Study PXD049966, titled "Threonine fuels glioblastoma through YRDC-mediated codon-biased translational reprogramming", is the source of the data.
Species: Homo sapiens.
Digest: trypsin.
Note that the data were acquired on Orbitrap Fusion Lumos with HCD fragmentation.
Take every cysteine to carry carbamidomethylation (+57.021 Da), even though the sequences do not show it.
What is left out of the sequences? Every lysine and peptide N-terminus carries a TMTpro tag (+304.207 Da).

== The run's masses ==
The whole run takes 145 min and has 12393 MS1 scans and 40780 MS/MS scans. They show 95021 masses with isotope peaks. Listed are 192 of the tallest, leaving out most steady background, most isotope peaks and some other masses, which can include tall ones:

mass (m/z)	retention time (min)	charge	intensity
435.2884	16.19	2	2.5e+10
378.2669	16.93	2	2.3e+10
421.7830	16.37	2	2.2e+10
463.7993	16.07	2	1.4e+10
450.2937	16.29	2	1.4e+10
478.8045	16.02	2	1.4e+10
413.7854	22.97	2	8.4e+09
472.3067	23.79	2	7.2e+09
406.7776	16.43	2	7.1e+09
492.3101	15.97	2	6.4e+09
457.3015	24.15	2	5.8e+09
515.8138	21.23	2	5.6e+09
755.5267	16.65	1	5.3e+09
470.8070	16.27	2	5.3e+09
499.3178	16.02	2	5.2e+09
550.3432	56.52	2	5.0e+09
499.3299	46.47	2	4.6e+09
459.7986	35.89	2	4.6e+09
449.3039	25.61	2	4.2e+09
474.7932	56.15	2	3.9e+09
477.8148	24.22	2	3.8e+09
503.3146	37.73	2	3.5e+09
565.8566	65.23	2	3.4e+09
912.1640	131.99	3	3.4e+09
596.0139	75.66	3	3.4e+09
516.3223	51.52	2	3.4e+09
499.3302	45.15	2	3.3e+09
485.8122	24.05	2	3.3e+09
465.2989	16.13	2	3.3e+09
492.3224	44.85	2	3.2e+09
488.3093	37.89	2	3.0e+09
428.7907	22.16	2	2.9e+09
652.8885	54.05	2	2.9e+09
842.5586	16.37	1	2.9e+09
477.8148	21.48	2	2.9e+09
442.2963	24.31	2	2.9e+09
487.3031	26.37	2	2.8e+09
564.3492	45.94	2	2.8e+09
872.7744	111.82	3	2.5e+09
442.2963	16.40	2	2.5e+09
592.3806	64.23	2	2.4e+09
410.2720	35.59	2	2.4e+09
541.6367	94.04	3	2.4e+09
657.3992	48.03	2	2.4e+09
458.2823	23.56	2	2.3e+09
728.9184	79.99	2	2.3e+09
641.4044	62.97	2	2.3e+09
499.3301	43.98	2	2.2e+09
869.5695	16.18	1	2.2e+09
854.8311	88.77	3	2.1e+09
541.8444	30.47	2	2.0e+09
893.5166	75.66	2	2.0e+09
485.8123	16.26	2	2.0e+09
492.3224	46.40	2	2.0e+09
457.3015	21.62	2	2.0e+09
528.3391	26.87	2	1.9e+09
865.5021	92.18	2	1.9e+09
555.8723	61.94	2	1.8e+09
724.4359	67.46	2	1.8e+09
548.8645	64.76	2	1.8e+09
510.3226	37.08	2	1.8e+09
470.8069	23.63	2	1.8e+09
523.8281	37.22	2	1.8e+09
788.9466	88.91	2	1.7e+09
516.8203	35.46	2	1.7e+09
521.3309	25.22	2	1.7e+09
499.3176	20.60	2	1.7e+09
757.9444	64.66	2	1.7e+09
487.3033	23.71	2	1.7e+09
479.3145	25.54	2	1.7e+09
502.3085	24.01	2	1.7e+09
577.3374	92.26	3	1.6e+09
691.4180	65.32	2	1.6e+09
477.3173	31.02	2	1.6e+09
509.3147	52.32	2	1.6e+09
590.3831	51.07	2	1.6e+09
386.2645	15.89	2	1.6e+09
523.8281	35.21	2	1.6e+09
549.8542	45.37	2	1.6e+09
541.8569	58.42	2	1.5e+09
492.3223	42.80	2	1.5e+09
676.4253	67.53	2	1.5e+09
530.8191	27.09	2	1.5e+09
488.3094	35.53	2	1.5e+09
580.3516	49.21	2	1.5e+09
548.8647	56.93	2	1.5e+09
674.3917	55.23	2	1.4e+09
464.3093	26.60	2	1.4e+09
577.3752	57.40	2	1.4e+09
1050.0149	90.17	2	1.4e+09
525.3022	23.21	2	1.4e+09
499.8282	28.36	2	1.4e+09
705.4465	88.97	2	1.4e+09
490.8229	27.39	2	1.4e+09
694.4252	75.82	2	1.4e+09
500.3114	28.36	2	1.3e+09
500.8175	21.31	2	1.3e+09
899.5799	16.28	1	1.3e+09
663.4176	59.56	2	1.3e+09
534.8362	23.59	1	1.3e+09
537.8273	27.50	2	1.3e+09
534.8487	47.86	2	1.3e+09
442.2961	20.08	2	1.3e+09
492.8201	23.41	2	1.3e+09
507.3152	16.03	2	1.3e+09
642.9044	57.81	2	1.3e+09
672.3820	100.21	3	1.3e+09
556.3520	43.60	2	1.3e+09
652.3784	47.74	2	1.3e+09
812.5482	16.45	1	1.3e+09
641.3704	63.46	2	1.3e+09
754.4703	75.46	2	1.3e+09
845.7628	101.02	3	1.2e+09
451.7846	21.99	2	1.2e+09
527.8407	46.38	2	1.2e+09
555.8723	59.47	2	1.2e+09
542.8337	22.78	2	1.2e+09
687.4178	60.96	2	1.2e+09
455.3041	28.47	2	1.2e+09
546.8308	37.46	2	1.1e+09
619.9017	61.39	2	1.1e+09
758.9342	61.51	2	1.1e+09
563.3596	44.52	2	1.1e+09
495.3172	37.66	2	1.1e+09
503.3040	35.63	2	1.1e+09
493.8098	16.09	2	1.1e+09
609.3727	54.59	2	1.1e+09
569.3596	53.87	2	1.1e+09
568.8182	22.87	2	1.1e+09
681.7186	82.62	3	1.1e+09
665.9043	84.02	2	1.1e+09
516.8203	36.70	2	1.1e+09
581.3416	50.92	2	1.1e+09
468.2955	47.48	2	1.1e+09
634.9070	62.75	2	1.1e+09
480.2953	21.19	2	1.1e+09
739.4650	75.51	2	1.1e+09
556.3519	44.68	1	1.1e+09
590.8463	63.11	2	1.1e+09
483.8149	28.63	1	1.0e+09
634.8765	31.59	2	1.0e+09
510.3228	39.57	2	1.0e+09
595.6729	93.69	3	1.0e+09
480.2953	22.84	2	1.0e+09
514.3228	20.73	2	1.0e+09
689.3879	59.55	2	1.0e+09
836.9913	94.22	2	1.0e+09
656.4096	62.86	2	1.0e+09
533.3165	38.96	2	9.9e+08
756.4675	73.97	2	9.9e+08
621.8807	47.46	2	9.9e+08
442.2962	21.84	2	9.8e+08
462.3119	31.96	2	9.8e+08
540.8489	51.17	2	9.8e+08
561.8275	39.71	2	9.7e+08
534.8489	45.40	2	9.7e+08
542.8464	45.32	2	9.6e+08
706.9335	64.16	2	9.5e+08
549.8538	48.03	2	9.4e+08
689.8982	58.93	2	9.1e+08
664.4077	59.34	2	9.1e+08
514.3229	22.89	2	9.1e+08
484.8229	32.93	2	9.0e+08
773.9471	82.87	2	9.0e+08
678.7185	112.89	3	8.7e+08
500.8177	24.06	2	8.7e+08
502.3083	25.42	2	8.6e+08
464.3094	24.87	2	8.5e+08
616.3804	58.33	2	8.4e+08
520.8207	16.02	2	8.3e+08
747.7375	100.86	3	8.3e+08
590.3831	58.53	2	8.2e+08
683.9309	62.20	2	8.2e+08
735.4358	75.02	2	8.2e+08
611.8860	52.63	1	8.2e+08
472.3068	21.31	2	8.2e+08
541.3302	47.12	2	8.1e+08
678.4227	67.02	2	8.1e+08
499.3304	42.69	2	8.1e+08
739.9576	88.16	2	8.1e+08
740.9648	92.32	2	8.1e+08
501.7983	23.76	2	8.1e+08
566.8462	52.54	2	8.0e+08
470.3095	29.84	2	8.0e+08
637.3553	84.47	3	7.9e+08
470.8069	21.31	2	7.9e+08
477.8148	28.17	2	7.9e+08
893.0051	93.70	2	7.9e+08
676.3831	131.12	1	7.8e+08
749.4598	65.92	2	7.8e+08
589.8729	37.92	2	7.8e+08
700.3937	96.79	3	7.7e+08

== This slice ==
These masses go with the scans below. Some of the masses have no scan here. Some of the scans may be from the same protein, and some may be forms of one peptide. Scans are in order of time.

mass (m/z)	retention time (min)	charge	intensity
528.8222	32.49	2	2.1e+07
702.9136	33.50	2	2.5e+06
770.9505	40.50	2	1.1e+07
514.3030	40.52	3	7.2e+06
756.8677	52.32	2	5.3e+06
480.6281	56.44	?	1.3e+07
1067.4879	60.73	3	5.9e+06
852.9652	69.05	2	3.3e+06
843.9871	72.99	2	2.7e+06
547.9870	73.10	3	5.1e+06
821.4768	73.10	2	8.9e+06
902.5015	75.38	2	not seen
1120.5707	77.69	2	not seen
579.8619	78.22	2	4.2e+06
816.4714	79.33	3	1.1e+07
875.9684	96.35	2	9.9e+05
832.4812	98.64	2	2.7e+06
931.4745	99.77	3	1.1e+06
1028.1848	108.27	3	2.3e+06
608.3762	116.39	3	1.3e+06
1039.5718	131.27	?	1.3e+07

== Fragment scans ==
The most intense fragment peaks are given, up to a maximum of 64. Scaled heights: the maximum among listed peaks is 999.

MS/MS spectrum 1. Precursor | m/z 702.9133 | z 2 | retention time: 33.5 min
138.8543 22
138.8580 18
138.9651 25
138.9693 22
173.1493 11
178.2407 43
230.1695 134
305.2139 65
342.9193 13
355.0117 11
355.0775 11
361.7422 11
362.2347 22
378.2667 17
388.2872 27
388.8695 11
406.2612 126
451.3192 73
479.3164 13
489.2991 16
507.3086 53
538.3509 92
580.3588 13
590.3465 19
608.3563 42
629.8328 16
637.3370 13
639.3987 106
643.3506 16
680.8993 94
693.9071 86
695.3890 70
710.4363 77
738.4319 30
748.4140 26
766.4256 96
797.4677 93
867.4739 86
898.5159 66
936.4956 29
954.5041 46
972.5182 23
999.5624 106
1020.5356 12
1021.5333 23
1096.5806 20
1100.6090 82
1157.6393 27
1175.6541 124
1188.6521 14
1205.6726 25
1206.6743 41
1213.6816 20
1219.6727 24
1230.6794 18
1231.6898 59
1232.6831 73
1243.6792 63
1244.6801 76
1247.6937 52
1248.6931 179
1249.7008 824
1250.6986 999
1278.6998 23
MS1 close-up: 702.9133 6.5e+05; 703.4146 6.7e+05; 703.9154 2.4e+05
Likeliest peptide: TTATSTSK
Certainty: unlikely, 10%
Other possibilities: TTATTSSK [unlikely, 10%]; TTTATSSK [unlikely, 10%]
The peaks leave doubt about the order of one residue pair.
Peak annotations, assuming the first:
406.2612 b1
639.3987 y3
999.5624 y7
766.4256 b5
538.3509 y2
867.4739 b6
693.9071 precursor-H2O²⁺
451.3192 y1
898.5159 y6
305.2139 cleaved tag
507.3086 b2
954.5041 b7
738.4319 a5
936.4956 b7-H2O
748.4140 b5-H2O
378.2667 a1
489.2991 b2-H2O
479.3164 a2

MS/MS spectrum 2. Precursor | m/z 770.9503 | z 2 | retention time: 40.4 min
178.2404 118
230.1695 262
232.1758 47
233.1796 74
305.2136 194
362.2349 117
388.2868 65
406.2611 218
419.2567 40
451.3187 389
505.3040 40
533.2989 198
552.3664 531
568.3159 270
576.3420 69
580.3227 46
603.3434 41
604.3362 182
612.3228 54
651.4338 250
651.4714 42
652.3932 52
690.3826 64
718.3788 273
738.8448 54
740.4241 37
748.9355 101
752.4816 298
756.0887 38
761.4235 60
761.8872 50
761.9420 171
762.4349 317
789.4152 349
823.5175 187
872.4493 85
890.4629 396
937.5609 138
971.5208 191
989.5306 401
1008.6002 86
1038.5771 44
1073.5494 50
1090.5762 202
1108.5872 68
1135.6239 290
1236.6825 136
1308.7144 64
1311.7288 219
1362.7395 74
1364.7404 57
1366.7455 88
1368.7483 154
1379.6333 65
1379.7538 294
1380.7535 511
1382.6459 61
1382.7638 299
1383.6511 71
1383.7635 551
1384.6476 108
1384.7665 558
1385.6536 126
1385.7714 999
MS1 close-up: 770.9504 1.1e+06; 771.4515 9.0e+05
Likeliest peptide: GGNANATVTK
Certainty: confident, 99%
Other possibilities: none
Protein: Ribosome production factor 2 homolog (RPF2, Q9H7B2)
Peak annotations:
552.3664 y2
989.5306 b8
890.4629 b7
451.3187 y1
789.4152 b6
762.4349 precursor-NH3²⁺
752.4816 y4
718.3788 b5
651.4338 y3
1090.5762 b9
533.2989 b3
305.2136 cleaved tag
971.5208 b8-H2O
823.5175 y5
604.3362 b4
761.9420 precursor-H2O²⁺
937.5609 y6
362.2349 b1
1008.6002 y7
872.4493 b7-H2O
576.3420 a4
690.3826 a5
761.4235 a6
1073.5494 b9-NH3
419.2567 b2
505.3040 a3

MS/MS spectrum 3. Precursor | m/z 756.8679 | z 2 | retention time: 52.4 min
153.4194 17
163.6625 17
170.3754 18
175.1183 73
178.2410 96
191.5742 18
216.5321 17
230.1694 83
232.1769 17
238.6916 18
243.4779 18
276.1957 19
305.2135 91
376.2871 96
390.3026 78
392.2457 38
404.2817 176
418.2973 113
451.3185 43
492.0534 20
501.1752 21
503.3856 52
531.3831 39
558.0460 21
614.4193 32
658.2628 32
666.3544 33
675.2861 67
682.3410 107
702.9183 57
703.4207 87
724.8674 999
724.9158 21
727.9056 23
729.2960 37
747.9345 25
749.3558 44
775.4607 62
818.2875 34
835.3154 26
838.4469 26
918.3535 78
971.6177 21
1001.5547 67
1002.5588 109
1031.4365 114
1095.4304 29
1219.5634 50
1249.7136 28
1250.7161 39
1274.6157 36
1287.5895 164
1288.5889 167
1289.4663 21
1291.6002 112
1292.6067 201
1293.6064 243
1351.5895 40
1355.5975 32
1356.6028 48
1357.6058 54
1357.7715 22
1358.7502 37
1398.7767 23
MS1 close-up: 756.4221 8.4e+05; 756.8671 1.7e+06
Likeliest peptide: IIM[Oxidation]CPQCDR
Certainty: probable, 90%
Other possibilities: none
Protein: Anoctamin-6 (ANO6, Q4KMQ2)
Peak annotations:
724.8674 precursor-CH4SO²⁺
1031.4365 y8-CH4SO
418.2973 b1
305.2135 cleaved tag
390.3026 a1
918.3535 y7-CH4SO
175.1183 y1
675.2861 y5
503.3856 a2
531.3831 b2
1274.6157 b8-CH4SO
818.2875 y6-NH3
658.2628 y5-NH3
614.4193 b3-CH4SO
1095.4304 y8
838.4469 b4
835.3154 y6

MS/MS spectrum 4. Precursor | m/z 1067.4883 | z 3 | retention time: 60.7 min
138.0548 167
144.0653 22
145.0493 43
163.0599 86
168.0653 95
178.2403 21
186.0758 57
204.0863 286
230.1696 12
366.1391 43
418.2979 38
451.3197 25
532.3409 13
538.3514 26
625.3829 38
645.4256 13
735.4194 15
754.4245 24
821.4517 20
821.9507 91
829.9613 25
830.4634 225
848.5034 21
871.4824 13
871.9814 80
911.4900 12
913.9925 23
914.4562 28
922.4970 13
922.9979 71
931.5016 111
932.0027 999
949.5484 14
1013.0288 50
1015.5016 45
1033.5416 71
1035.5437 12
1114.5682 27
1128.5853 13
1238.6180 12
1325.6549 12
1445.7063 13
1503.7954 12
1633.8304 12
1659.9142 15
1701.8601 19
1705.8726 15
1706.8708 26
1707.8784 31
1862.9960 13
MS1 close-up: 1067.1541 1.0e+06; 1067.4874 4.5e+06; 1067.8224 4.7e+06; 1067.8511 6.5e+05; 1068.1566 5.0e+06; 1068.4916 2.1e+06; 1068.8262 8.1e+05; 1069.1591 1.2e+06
Likeliest peptide: LN[Glycan:HexNAc2Hex7]ITCESSK
Certainty: probable, 90%
Other possibilities: none
Protein: Anoctamin-6 (ANO6, Q4KMQ2)
Peak annotations:
932.0027 Y1²⁺
204.0863 HexNAc oxonium
830.4634 Y0²⁺
138.0548 HexNAc fragment oxonium
168.0653 HexNAc-2H2O oxonium
1033.5416 Y2²⁺
186.0758 HexNAc-H2O oxonium
1015.5016 y6
366.1391 HexHexNAc oxonium
418.2979 b1
625.3829 y3
914.4562 y5
1114.5682 Y3²⁺
538.3514 y2
451.3197 y1
754.4245 y4
144.0653 HexNAc fragment oxonium
1659.9142 Y0
645.4256 b3
1128.5853 y7
532.3409 b2
1862.9960 Y1
1035.5437 b6

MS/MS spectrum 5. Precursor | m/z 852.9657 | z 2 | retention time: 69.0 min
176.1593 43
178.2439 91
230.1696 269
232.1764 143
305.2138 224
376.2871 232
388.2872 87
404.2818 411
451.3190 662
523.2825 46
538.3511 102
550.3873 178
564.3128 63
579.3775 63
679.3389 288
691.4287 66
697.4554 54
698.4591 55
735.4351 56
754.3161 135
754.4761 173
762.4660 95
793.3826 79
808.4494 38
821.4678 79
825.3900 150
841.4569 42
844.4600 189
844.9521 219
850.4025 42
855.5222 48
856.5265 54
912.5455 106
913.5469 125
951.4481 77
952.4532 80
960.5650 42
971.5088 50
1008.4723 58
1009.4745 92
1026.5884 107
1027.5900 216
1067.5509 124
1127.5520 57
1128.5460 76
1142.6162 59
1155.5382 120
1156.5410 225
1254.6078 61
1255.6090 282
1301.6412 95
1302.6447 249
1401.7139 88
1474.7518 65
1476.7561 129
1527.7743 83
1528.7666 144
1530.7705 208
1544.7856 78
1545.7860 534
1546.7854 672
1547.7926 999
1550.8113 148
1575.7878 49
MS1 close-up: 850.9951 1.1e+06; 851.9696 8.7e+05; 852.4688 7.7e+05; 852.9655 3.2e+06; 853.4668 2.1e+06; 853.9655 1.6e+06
Likeliest peptide: VCDNGTGFVK
Certainty: confident, 99%
Other possibilities: none
Protein: Actin-related protein 2 (ACTR2, P61160)
Peak annotations:
451.3190 y1
404.2818 b1
679.3389 b3
376.2871 a1
305.2138 cleaved tag
550.3873 y2
754.4761 y4
1155.5382 b8
1026.5884 y7
912.5455 y6
1301.6412 y9
952.4532 b6 13C
793.3826 b4
951.4481 b6
1128.5460 a8 13C
564.3128 b2
1254.6078 b9
1008.4723 b7
1127.5520 a8
697.4554 y3
855.5222 y5
850.4025 b5

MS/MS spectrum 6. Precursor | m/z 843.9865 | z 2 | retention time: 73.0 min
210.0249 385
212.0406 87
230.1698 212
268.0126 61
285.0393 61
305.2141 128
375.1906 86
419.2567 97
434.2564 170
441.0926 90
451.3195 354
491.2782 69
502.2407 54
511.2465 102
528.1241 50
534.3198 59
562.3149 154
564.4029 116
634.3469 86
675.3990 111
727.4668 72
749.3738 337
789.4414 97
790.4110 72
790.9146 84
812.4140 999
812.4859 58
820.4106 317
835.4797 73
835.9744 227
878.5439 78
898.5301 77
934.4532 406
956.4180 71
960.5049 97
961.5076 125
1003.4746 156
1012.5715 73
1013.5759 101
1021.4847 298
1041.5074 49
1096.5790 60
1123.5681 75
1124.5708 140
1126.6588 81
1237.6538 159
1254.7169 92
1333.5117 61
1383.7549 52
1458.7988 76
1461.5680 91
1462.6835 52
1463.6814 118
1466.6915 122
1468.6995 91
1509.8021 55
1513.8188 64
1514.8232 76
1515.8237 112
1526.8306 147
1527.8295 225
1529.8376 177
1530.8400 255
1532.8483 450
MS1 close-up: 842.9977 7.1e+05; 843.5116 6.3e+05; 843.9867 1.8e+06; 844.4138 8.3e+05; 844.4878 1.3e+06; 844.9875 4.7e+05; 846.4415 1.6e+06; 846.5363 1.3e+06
Likeliest peptide: EGALNGNYLK
Certainty: confident, 99%
Other possibilities: none
Protein: Formin-binding protein 4 (FNBP4, Q8N3X1)
Peak annotations:
451.3195 y1
434.2564 b1
562.3149 b3
305.2141 cleaved tag
564.4029 y2
675.3990 b4
960.5049 b7
789.4414 b5
898.5301 y5
1123.5681 b8
1012.5715 y6
835.4797 precursor-NH3²⁺
727.4668 y3
491.2782 b2
534.3198 a3

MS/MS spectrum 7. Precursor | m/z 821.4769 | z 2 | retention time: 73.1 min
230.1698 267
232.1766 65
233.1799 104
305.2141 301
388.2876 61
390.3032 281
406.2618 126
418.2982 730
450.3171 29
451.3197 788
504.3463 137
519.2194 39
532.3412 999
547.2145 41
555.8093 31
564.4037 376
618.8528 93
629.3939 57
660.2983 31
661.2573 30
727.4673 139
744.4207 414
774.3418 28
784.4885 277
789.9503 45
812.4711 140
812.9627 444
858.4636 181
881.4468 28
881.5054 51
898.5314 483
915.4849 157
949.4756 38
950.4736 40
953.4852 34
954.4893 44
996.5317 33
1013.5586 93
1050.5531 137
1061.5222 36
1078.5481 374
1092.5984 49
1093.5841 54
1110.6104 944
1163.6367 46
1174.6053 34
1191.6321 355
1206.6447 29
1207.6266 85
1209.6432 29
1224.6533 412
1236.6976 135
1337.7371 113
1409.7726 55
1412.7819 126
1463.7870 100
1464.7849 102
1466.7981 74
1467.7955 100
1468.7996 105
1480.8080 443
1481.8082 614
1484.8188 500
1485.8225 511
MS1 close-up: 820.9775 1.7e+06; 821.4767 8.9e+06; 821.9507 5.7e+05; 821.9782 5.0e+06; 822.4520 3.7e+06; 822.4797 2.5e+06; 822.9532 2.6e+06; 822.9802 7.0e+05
Likeliest peptide: LNPDNGYIK
Certainty: confident, 99%
Other possibilities: none
Protein: Antiviral innate immune response effector IFIT1 (IFIT1, P09914)
Peak annotations:
532.3412 b2
1110.6104 y7
451.3197 y1
418.2982 b1
898.5314 y5
812.9627 precursor-NH3²⁺
744.4207 b4
1224.6533 y8
564.4037 y2
1078.5481 b7
1191.6321 b8
305.2141 cleaved tag
390.3032 a1
784.4885 y4
858.4636 b5
915.4849 b6
812.4711 precursor-H2O²⁺
727.4673 y3
1050.5531 a7
504.3463 a2
1013.5586 y6
1207.6266 y8-NH3
629.3939 b3
1093.5841 y7-NH3
881.5054 y5-NH3
1092.5984 y7-H2O
1163.6367 a8
547.2145 internal-PDNGY
1061.5222 b7-NH3
1174.6053 b8-NH3
996.5317 y6-NH3
555.8093 y7²⁺
660.2983 internal-PDNGYI
1206.6447 y8-H2O

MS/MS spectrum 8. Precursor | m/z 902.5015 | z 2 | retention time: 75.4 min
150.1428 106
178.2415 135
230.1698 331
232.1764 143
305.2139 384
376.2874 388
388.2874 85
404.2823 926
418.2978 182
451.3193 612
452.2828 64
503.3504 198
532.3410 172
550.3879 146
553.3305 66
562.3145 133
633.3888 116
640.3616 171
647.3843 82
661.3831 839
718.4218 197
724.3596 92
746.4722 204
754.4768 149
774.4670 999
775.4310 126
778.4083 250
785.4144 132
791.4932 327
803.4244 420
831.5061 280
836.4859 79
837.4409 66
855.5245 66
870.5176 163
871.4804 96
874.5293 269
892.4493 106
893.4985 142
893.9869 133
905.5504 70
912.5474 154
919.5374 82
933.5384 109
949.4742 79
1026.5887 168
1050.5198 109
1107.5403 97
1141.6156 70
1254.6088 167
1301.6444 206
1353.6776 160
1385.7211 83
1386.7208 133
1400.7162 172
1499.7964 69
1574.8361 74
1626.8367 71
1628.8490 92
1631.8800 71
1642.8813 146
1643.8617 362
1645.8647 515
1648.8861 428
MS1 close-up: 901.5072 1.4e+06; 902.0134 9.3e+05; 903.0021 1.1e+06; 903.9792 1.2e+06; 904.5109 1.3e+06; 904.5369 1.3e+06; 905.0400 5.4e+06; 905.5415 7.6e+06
Relative to scan 5, this peptide measures about 99.07 Da heavier. Shared peaks include scan 5's b1, y1, y2, y4, y5, y6, y7 and y9. Shifted by that mass: scan 5's b3 to 778.4083 (b4 here), b4 to 892.4493 (b5 here), b5 to 949.4742 (b6 here), b6 to 1050.5198 (b7 here), b7 to 1107.5403 (b8 here).
Likeliest peptide: VVCDNGTGFVK
Certainty: confident, 99%
Other possibilities: none
Protein: Actin-related protein 2 (ACTR2, P61160)
Peak annotations:
404.2823 b1
451.3193 y1
376.2874 a1
305.2139 cleaved tag
778.4083 b4
1301.6444 y9
503.3504 b2
1400.7162 y10
1026.5887 y7
1254.6088 b9
1353.6776 b10
912.5474 y6
754.4768 y4
550.3879 y2
893.4985 precursor-H2O²⁺
893.9869 precursor-NH3²⁺
1050.5198 b7
892.4493 b5
1107.5403 b8
949.4742 b6
1141.6156 y8
855.5245 y5

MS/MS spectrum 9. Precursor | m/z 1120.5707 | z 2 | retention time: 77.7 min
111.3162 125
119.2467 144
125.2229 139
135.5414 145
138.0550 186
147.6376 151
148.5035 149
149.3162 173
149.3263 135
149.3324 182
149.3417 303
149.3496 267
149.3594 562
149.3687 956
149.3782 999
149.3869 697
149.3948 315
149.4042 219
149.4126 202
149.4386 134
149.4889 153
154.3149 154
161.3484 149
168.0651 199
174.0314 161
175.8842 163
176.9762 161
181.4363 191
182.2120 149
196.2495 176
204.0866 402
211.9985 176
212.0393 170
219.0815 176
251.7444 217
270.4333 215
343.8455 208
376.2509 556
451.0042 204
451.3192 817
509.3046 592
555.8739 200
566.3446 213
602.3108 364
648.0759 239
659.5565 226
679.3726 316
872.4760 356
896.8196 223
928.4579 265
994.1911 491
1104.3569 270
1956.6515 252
Likeliest peptide: unidentified

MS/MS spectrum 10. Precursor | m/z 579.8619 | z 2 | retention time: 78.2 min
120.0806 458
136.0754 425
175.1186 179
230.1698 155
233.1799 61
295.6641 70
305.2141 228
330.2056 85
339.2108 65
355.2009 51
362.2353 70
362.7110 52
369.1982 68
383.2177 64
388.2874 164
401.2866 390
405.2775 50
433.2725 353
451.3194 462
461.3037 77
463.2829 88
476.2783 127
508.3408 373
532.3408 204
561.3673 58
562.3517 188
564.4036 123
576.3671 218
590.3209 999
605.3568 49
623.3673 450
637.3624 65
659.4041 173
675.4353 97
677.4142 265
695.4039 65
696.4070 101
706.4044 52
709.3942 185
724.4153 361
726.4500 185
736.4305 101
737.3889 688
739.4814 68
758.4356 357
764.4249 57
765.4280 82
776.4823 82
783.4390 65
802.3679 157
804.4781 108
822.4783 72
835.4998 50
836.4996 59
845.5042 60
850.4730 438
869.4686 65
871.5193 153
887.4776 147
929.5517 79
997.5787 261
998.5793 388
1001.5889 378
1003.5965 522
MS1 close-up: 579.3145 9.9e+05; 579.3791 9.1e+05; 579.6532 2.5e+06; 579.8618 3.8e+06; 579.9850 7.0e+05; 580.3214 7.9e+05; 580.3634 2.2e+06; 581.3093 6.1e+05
Likeliest peptide: QPLDLIR
Certainty: likely, 70%
Other possibilities: QPIDLIR [unlikely, 5%]
The I/L forms fit the peaks equally well.
Protein: Anoctamin-6 (ANO6, Q4KMQ2) (or a close relative), if the peptide is right
Peak annotations, assuming the first:
401.2866 y3
758.4356 b4
433.2725 b1
305.2141 cleaved tag
726.4500 y6
175.1186 y1
871.5193 b5
405.2775 a1

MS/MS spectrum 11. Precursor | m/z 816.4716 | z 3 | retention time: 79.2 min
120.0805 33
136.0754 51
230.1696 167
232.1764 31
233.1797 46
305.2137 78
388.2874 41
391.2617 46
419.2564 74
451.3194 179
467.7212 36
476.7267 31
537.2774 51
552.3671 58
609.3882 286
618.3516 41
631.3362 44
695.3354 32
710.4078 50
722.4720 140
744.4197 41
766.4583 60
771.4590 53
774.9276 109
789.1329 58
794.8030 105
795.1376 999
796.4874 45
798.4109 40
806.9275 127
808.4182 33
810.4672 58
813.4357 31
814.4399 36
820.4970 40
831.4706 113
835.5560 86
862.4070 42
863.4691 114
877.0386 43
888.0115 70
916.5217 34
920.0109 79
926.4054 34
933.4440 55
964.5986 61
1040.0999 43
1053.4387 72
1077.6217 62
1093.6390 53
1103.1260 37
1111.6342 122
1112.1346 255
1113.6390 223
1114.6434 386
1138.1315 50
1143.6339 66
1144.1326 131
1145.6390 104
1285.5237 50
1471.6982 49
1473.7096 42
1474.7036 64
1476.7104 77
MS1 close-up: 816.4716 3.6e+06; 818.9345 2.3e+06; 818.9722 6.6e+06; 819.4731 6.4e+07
Likeliest peptide: NM[Oxidation]EINKEELLGTK
Certainty: confident, 99%
Other possibilities: none
Protein: Small ribosomal subunit protein mS35 (MRPS35, P82673)
Peak annotations:
795.1376 precursor-CH4SO³⁺
609.3882 y3
451.3194 y1
722.4720 y4
806.9275 b8²⁺
863.4691 b9²⁺
835.5560 y5
920.0109 b10²⁺
305.2137 cleaved tag
419.2564 b1
964.5986 y6
552.3671 y2
810.4672 precursor-H2O³⁺
1093.6390 y7
391.2617 a1
631.3362 b3-CH4SO
877.0386 y10²⁺
744.4197 b4-CH4SO
820.4970 y9²⁺
798.4109 b8-NH3²⁺
808.4182 b4
695.3354 b3

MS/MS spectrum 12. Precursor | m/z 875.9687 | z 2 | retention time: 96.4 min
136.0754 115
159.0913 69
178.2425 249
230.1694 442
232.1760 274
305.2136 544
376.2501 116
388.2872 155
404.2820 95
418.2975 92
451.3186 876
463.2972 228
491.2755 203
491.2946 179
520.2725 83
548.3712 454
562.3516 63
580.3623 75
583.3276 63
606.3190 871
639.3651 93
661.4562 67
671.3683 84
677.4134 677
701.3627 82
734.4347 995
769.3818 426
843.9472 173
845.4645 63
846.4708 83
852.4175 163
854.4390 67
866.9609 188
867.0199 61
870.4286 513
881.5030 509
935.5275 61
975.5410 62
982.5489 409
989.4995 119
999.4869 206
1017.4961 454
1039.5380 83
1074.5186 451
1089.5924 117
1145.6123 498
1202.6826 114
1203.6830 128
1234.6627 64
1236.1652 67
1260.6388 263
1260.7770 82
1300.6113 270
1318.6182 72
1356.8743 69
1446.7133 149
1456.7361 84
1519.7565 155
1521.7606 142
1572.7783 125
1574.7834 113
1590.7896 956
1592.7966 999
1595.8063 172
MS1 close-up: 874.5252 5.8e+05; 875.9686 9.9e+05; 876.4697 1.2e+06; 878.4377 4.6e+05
Likeliest peptide: WDYTFGPEK
Certainty: confident, 99%
Other possibilities: none
Protein: Actin-related protein 2 (ACTR2, P61160)
Peak annotations:
734.4347 y4
451.3186 y1
606.3190 b2
677.4134 y3
305.2136 cleaved tag
870.4286 b4
881.5030 y5
1145.6123 y7
1017.4961 b5
1074.5186 b6
769.3818 b3
982.5489 y6
1300.6113 b8
1260.6388 y8
463.2972 a1
999.4869 b5-H2O
866.9609 precursor-H2O²⁺
491.2946 b1
852.4175 b4-H2O
989.4995 a5
136.0754 imm. Y
580.3623 y2
159.0913 imm. W
562.3516 y2-H2O

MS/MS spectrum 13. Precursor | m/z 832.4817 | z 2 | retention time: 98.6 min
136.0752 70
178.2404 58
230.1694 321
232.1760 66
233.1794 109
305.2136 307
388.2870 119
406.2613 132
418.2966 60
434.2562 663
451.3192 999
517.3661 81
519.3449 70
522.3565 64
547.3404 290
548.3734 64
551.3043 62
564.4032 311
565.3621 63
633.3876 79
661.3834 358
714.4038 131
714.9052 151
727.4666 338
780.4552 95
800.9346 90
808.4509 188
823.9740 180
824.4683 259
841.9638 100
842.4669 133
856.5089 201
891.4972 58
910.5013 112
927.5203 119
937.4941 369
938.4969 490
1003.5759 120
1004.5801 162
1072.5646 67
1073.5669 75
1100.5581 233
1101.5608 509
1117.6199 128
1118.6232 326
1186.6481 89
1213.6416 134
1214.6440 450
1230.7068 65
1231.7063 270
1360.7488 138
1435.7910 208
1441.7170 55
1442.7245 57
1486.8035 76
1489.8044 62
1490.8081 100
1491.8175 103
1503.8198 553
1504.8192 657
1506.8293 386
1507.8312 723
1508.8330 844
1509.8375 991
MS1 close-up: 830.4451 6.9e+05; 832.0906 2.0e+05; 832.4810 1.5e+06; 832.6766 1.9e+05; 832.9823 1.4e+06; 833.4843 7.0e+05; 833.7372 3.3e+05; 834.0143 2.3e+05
Likeliest peptide: EINFEYLK
Certainty: confident, 99%
Other possibilities: none
Protein: Golgin subfamily A member 1 (GOLGA1, Q92805)
Peak annotations:
451.3192 y1
434.2562 b1
937.4941 b5
661.3834 b3
727.4666 y3
564.4032 y2
305.2136 cleaved tag
547.3404 b2
824.4683 precursor-NH3²⁺ 13C
1100.5581 b6
856.5089 y4
808.4509 b4
823.9740 precursor-NH3²⁺
1213.6416 b7
406.2613 a1
1117.6199 y6
1003.5759 y5
780.4552 a4
633.3876 a3
1073.5669 a6 13C
519.3449 a2
136.0752 imm. Y
1072.5646 a6
1230.7068 y7

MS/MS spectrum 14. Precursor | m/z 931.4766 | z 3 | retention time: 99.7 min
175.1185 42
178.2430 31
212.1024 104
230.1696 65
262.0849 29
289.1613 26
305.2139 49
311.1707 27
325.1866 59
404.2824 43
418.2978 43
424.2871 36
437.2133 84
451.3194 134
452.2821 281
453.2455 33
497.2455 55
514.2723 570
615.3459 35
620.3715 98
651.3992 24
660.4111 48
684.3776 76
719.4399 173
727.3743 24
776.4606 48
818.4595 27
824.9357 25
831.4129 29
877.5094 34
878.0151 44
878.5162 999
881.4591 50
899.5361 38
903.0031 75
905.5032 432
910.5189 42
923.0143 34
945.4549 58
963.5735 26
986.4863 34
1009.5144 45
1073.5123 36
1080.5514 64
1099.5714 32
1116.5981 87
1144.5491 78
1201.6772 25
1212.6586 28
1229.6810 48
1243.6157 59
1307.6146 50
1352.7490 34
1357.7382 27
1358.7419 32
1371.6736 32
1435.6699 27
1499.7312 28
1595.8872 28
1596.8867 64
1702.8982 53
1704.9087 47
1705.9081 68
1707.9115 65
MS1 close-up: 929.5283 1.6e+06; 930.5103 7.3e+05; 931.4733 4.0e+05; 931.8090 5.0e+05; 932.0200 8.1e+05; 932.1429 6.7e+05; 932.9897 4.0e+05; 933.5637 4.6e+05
Likeliest peptide: FPAVGEPNIQQYAQNM[Oxidation]GLPQNR
Certainty: confident, 99%
Other possibilities: none
Protein: UDP-N-acetylglucosamine--peptide N-acetylglucosaminyltransferase 110 kDa subunit (OGT, O15294)
Peak annotations:
514.2723 y4
905.5032 b6
452.2821 b1
719.4399 b4
212.1024 internal-PN
620.3715 b3
1116.5981 b8
1144.5491 y10
684.3776 y6
1080.5514 y10-CH4SO
1243.6157 y11-CH4SO
325.1866 internal-PNI
945.4549 y8
497.2455 y4-NH3
1307.6146 y11
881.4591 y8-CH4SO
305.2139 cleaved tag
776.4606 b5
1229.6810 b9
1009.5144 y9-CH4SO
175.1185 y1
424.2871 a1
1073.5123 y9
877.5094 a6
453.2455 internal-PNIQ
1371.6736 y12-CH4SO
1099.5714 b8-NH3
1358.7419 b10 13C
831.4129 y7
262.0849 internal-NM[Oxidation]
1212.6586 b9-NH3
1499.7312 y13-CH4SO
1435.6699 y12
1357.7382 b10
289.1613 y2

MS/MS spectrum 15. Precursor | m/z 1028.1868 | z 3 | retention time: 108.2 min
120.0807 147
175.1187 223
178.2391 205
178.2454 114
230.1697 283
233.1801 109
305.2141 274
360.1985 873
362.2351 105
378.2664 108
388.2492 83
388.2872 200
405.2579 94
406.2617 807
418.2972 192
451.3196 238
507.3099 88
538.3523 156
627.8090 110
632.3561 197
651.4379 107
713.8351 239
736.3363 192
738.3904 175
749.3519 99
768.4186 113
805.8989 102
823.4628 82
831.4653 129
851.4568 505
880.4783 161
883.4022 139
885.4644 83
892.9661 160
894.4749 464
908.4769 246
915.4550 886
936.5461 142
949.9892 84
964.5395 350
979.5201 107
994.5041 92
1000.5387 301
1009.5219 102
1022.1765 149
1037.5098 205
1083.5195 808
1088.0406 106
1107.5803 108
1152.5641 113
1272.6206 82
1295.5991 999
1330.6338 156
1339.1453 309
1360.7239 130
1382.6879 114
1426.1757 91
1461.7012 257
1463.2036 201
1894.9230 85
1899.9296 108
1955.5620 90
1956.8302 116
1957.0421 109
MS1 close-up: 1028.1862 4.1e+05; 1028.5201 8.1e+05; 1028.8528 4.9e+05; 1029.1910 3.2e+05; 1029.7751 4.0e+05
Likeliest peptide: TPEFEEFNGKPDSLFFNDGQR
Certainty: confident, 99%
Other possibilities: none
Protein: Anoctamin-6 (ANO6, Q4KMQ2)
Peak annotations:
1295.5991 y11
360.1985 y3
1083.5195 y9
406.2617 b1
894.4749 b10²⁺
1339.1453 y20²⁺
305.2141 cleaved tag
175.1187 y1
1037.5098 b6
632.3561 b3
736.3363 y6
892.9661 y13²⁺
1330.6338 y20-NH3²⁺
1022.1765 precursor-H2O³⁺
120.0807 imm. F
883.4022 y7
1152.5641 y17²⁺
378.2664 a1
1088.0406 y16²⁺
949.9892 y14²⁺
885.4644 b10-H2O²⁺

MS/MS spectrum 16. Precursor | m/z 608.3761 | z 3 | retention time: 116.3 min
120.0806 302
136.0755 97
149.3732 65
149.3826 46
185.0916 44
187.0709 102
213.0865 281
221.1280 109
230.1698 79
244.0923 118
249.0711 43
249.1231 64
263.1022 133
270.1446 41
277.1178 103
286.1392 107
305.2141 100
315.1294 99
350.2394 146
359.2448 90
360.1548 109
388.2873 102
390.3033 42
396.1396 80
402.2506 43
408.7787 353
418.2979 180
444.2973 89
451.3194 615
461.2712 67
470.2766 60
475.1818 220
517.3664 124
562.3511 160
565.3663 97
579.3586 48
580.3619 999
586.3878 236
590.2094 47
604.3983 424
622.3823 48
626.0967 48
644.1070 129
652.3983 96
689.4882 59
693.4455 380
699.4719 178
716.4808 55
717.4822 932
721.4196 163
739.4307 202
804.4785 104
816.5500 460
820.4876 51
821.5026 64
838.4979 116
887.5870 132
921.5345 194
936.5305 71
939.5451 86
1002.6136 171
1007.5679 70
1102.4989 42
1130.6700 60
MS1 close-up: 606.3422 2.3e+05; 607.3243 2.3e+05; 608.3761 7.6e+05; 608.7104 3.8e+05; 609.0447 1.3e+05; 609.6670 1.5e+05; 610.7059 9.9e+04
Likeliest peptide: LVSIVADQLEK
Certainty: confident, 99%
Other possibilities: none
Protein: UDP-N-acetylglucosamine--peptide N-acetylglucosaminyltransferase 110 kDa subunit (OGT, O15294)
Peak annotations:
580.3619 y2
717.4822 b4
451.3194 y1
816.5500 b5
604.3983 b3
693.4455 y3
586.3878 b3-H2O
418.2979 b1
699.4719 b4-H2O
1002.6136 b7
562.3511 y2-H2O
887.5870 b6
517.3664 b2
244.0923 internal-DQ
286.1392 internal-VAD
804.4785 y4-NH3
187.0709 internal-AD
305.2141 cleaved tag
315.1294 internal-ADQ
936.5305 y5
1007.5679 y6
821.5026 y4
1130.6700 b8
689.4882 a4
402.2506 y4-H2O²⁺
390.3033 a1

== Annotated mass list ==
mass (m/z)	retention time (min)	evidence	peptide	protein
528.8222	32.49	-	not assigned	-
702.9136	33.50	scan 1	TTATSTSK (only a guess)	-
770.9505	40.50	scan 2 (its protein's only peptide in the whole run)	GGNANATVTK	RPF2 (rests on one peptide)
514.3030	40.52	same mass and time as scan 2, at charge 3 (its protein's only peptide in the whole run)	GGNANATVTK	RPF2 (rests on one peptide)
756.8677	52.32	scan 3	IIM[Oxidation]CPQCDR	ANO6
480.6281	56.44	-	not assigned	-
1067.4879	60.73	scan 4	LN[Glycan:HexNAc2Hex7]ITCESSK	ANO6
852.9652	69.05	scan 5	VCDNGTGFVK	ACTR2
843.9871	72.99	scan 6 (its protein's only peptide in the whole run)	EGALNGNYLK	FNBP4 (rests on one peptide)
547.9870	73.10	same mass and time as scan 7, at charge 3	LNPDNGYIK	IFIT1
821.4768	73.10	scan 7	LNPDNGYIK	IFIT1
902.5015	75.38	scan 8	VVCDNGTGFVK	ACTR2
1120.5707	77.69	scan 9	not assigned	-
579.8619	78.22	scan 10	QPLDLIR (uncertain)	ANO6 (or a close relative), if the peptide is right
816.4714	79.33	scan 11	NM[Oxidation]EINKEELLGTK	MRPS35
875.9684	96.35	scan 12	WDYTFGPEK	ACTR2
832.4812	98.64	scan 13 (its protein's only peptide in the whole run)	EINFEYLK	GOLGA1 (rests on one peptide)
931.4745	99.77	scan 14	FPAVGEPNIQQYAQNM[Oxidation]GLPQNR	OGT
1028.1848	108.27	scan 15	TPEFEEFNGKPDSLFFNDGQR	ANO6
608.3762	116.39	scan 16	LVSIVADQLEK	OGT
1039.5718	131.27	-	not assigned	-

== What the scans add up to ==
- Scans 3, 4 and 15: 3 peptides of Anoctamin-6 (ANO6, Q4KMQ2). These scans cover residues 47-67, 345-353 and 360-368 of its 910 residues. Scan 10 may belong here too.
- Scans 5, 8 and 12: 3 peptides of Actin-related protein 2 (ACTR2, P61160). These scans cover residues 9-19 and 89-97 of its 394 residues.
- Scans 14 and 16: 2 peptides of UDP-N-acetylglucosamine--peptide N-acetylglucosaminyltransferase 110 kDa subunit (OGT, O15294). These scans cover residues 489-499 and 878-899 of its 1046 residues.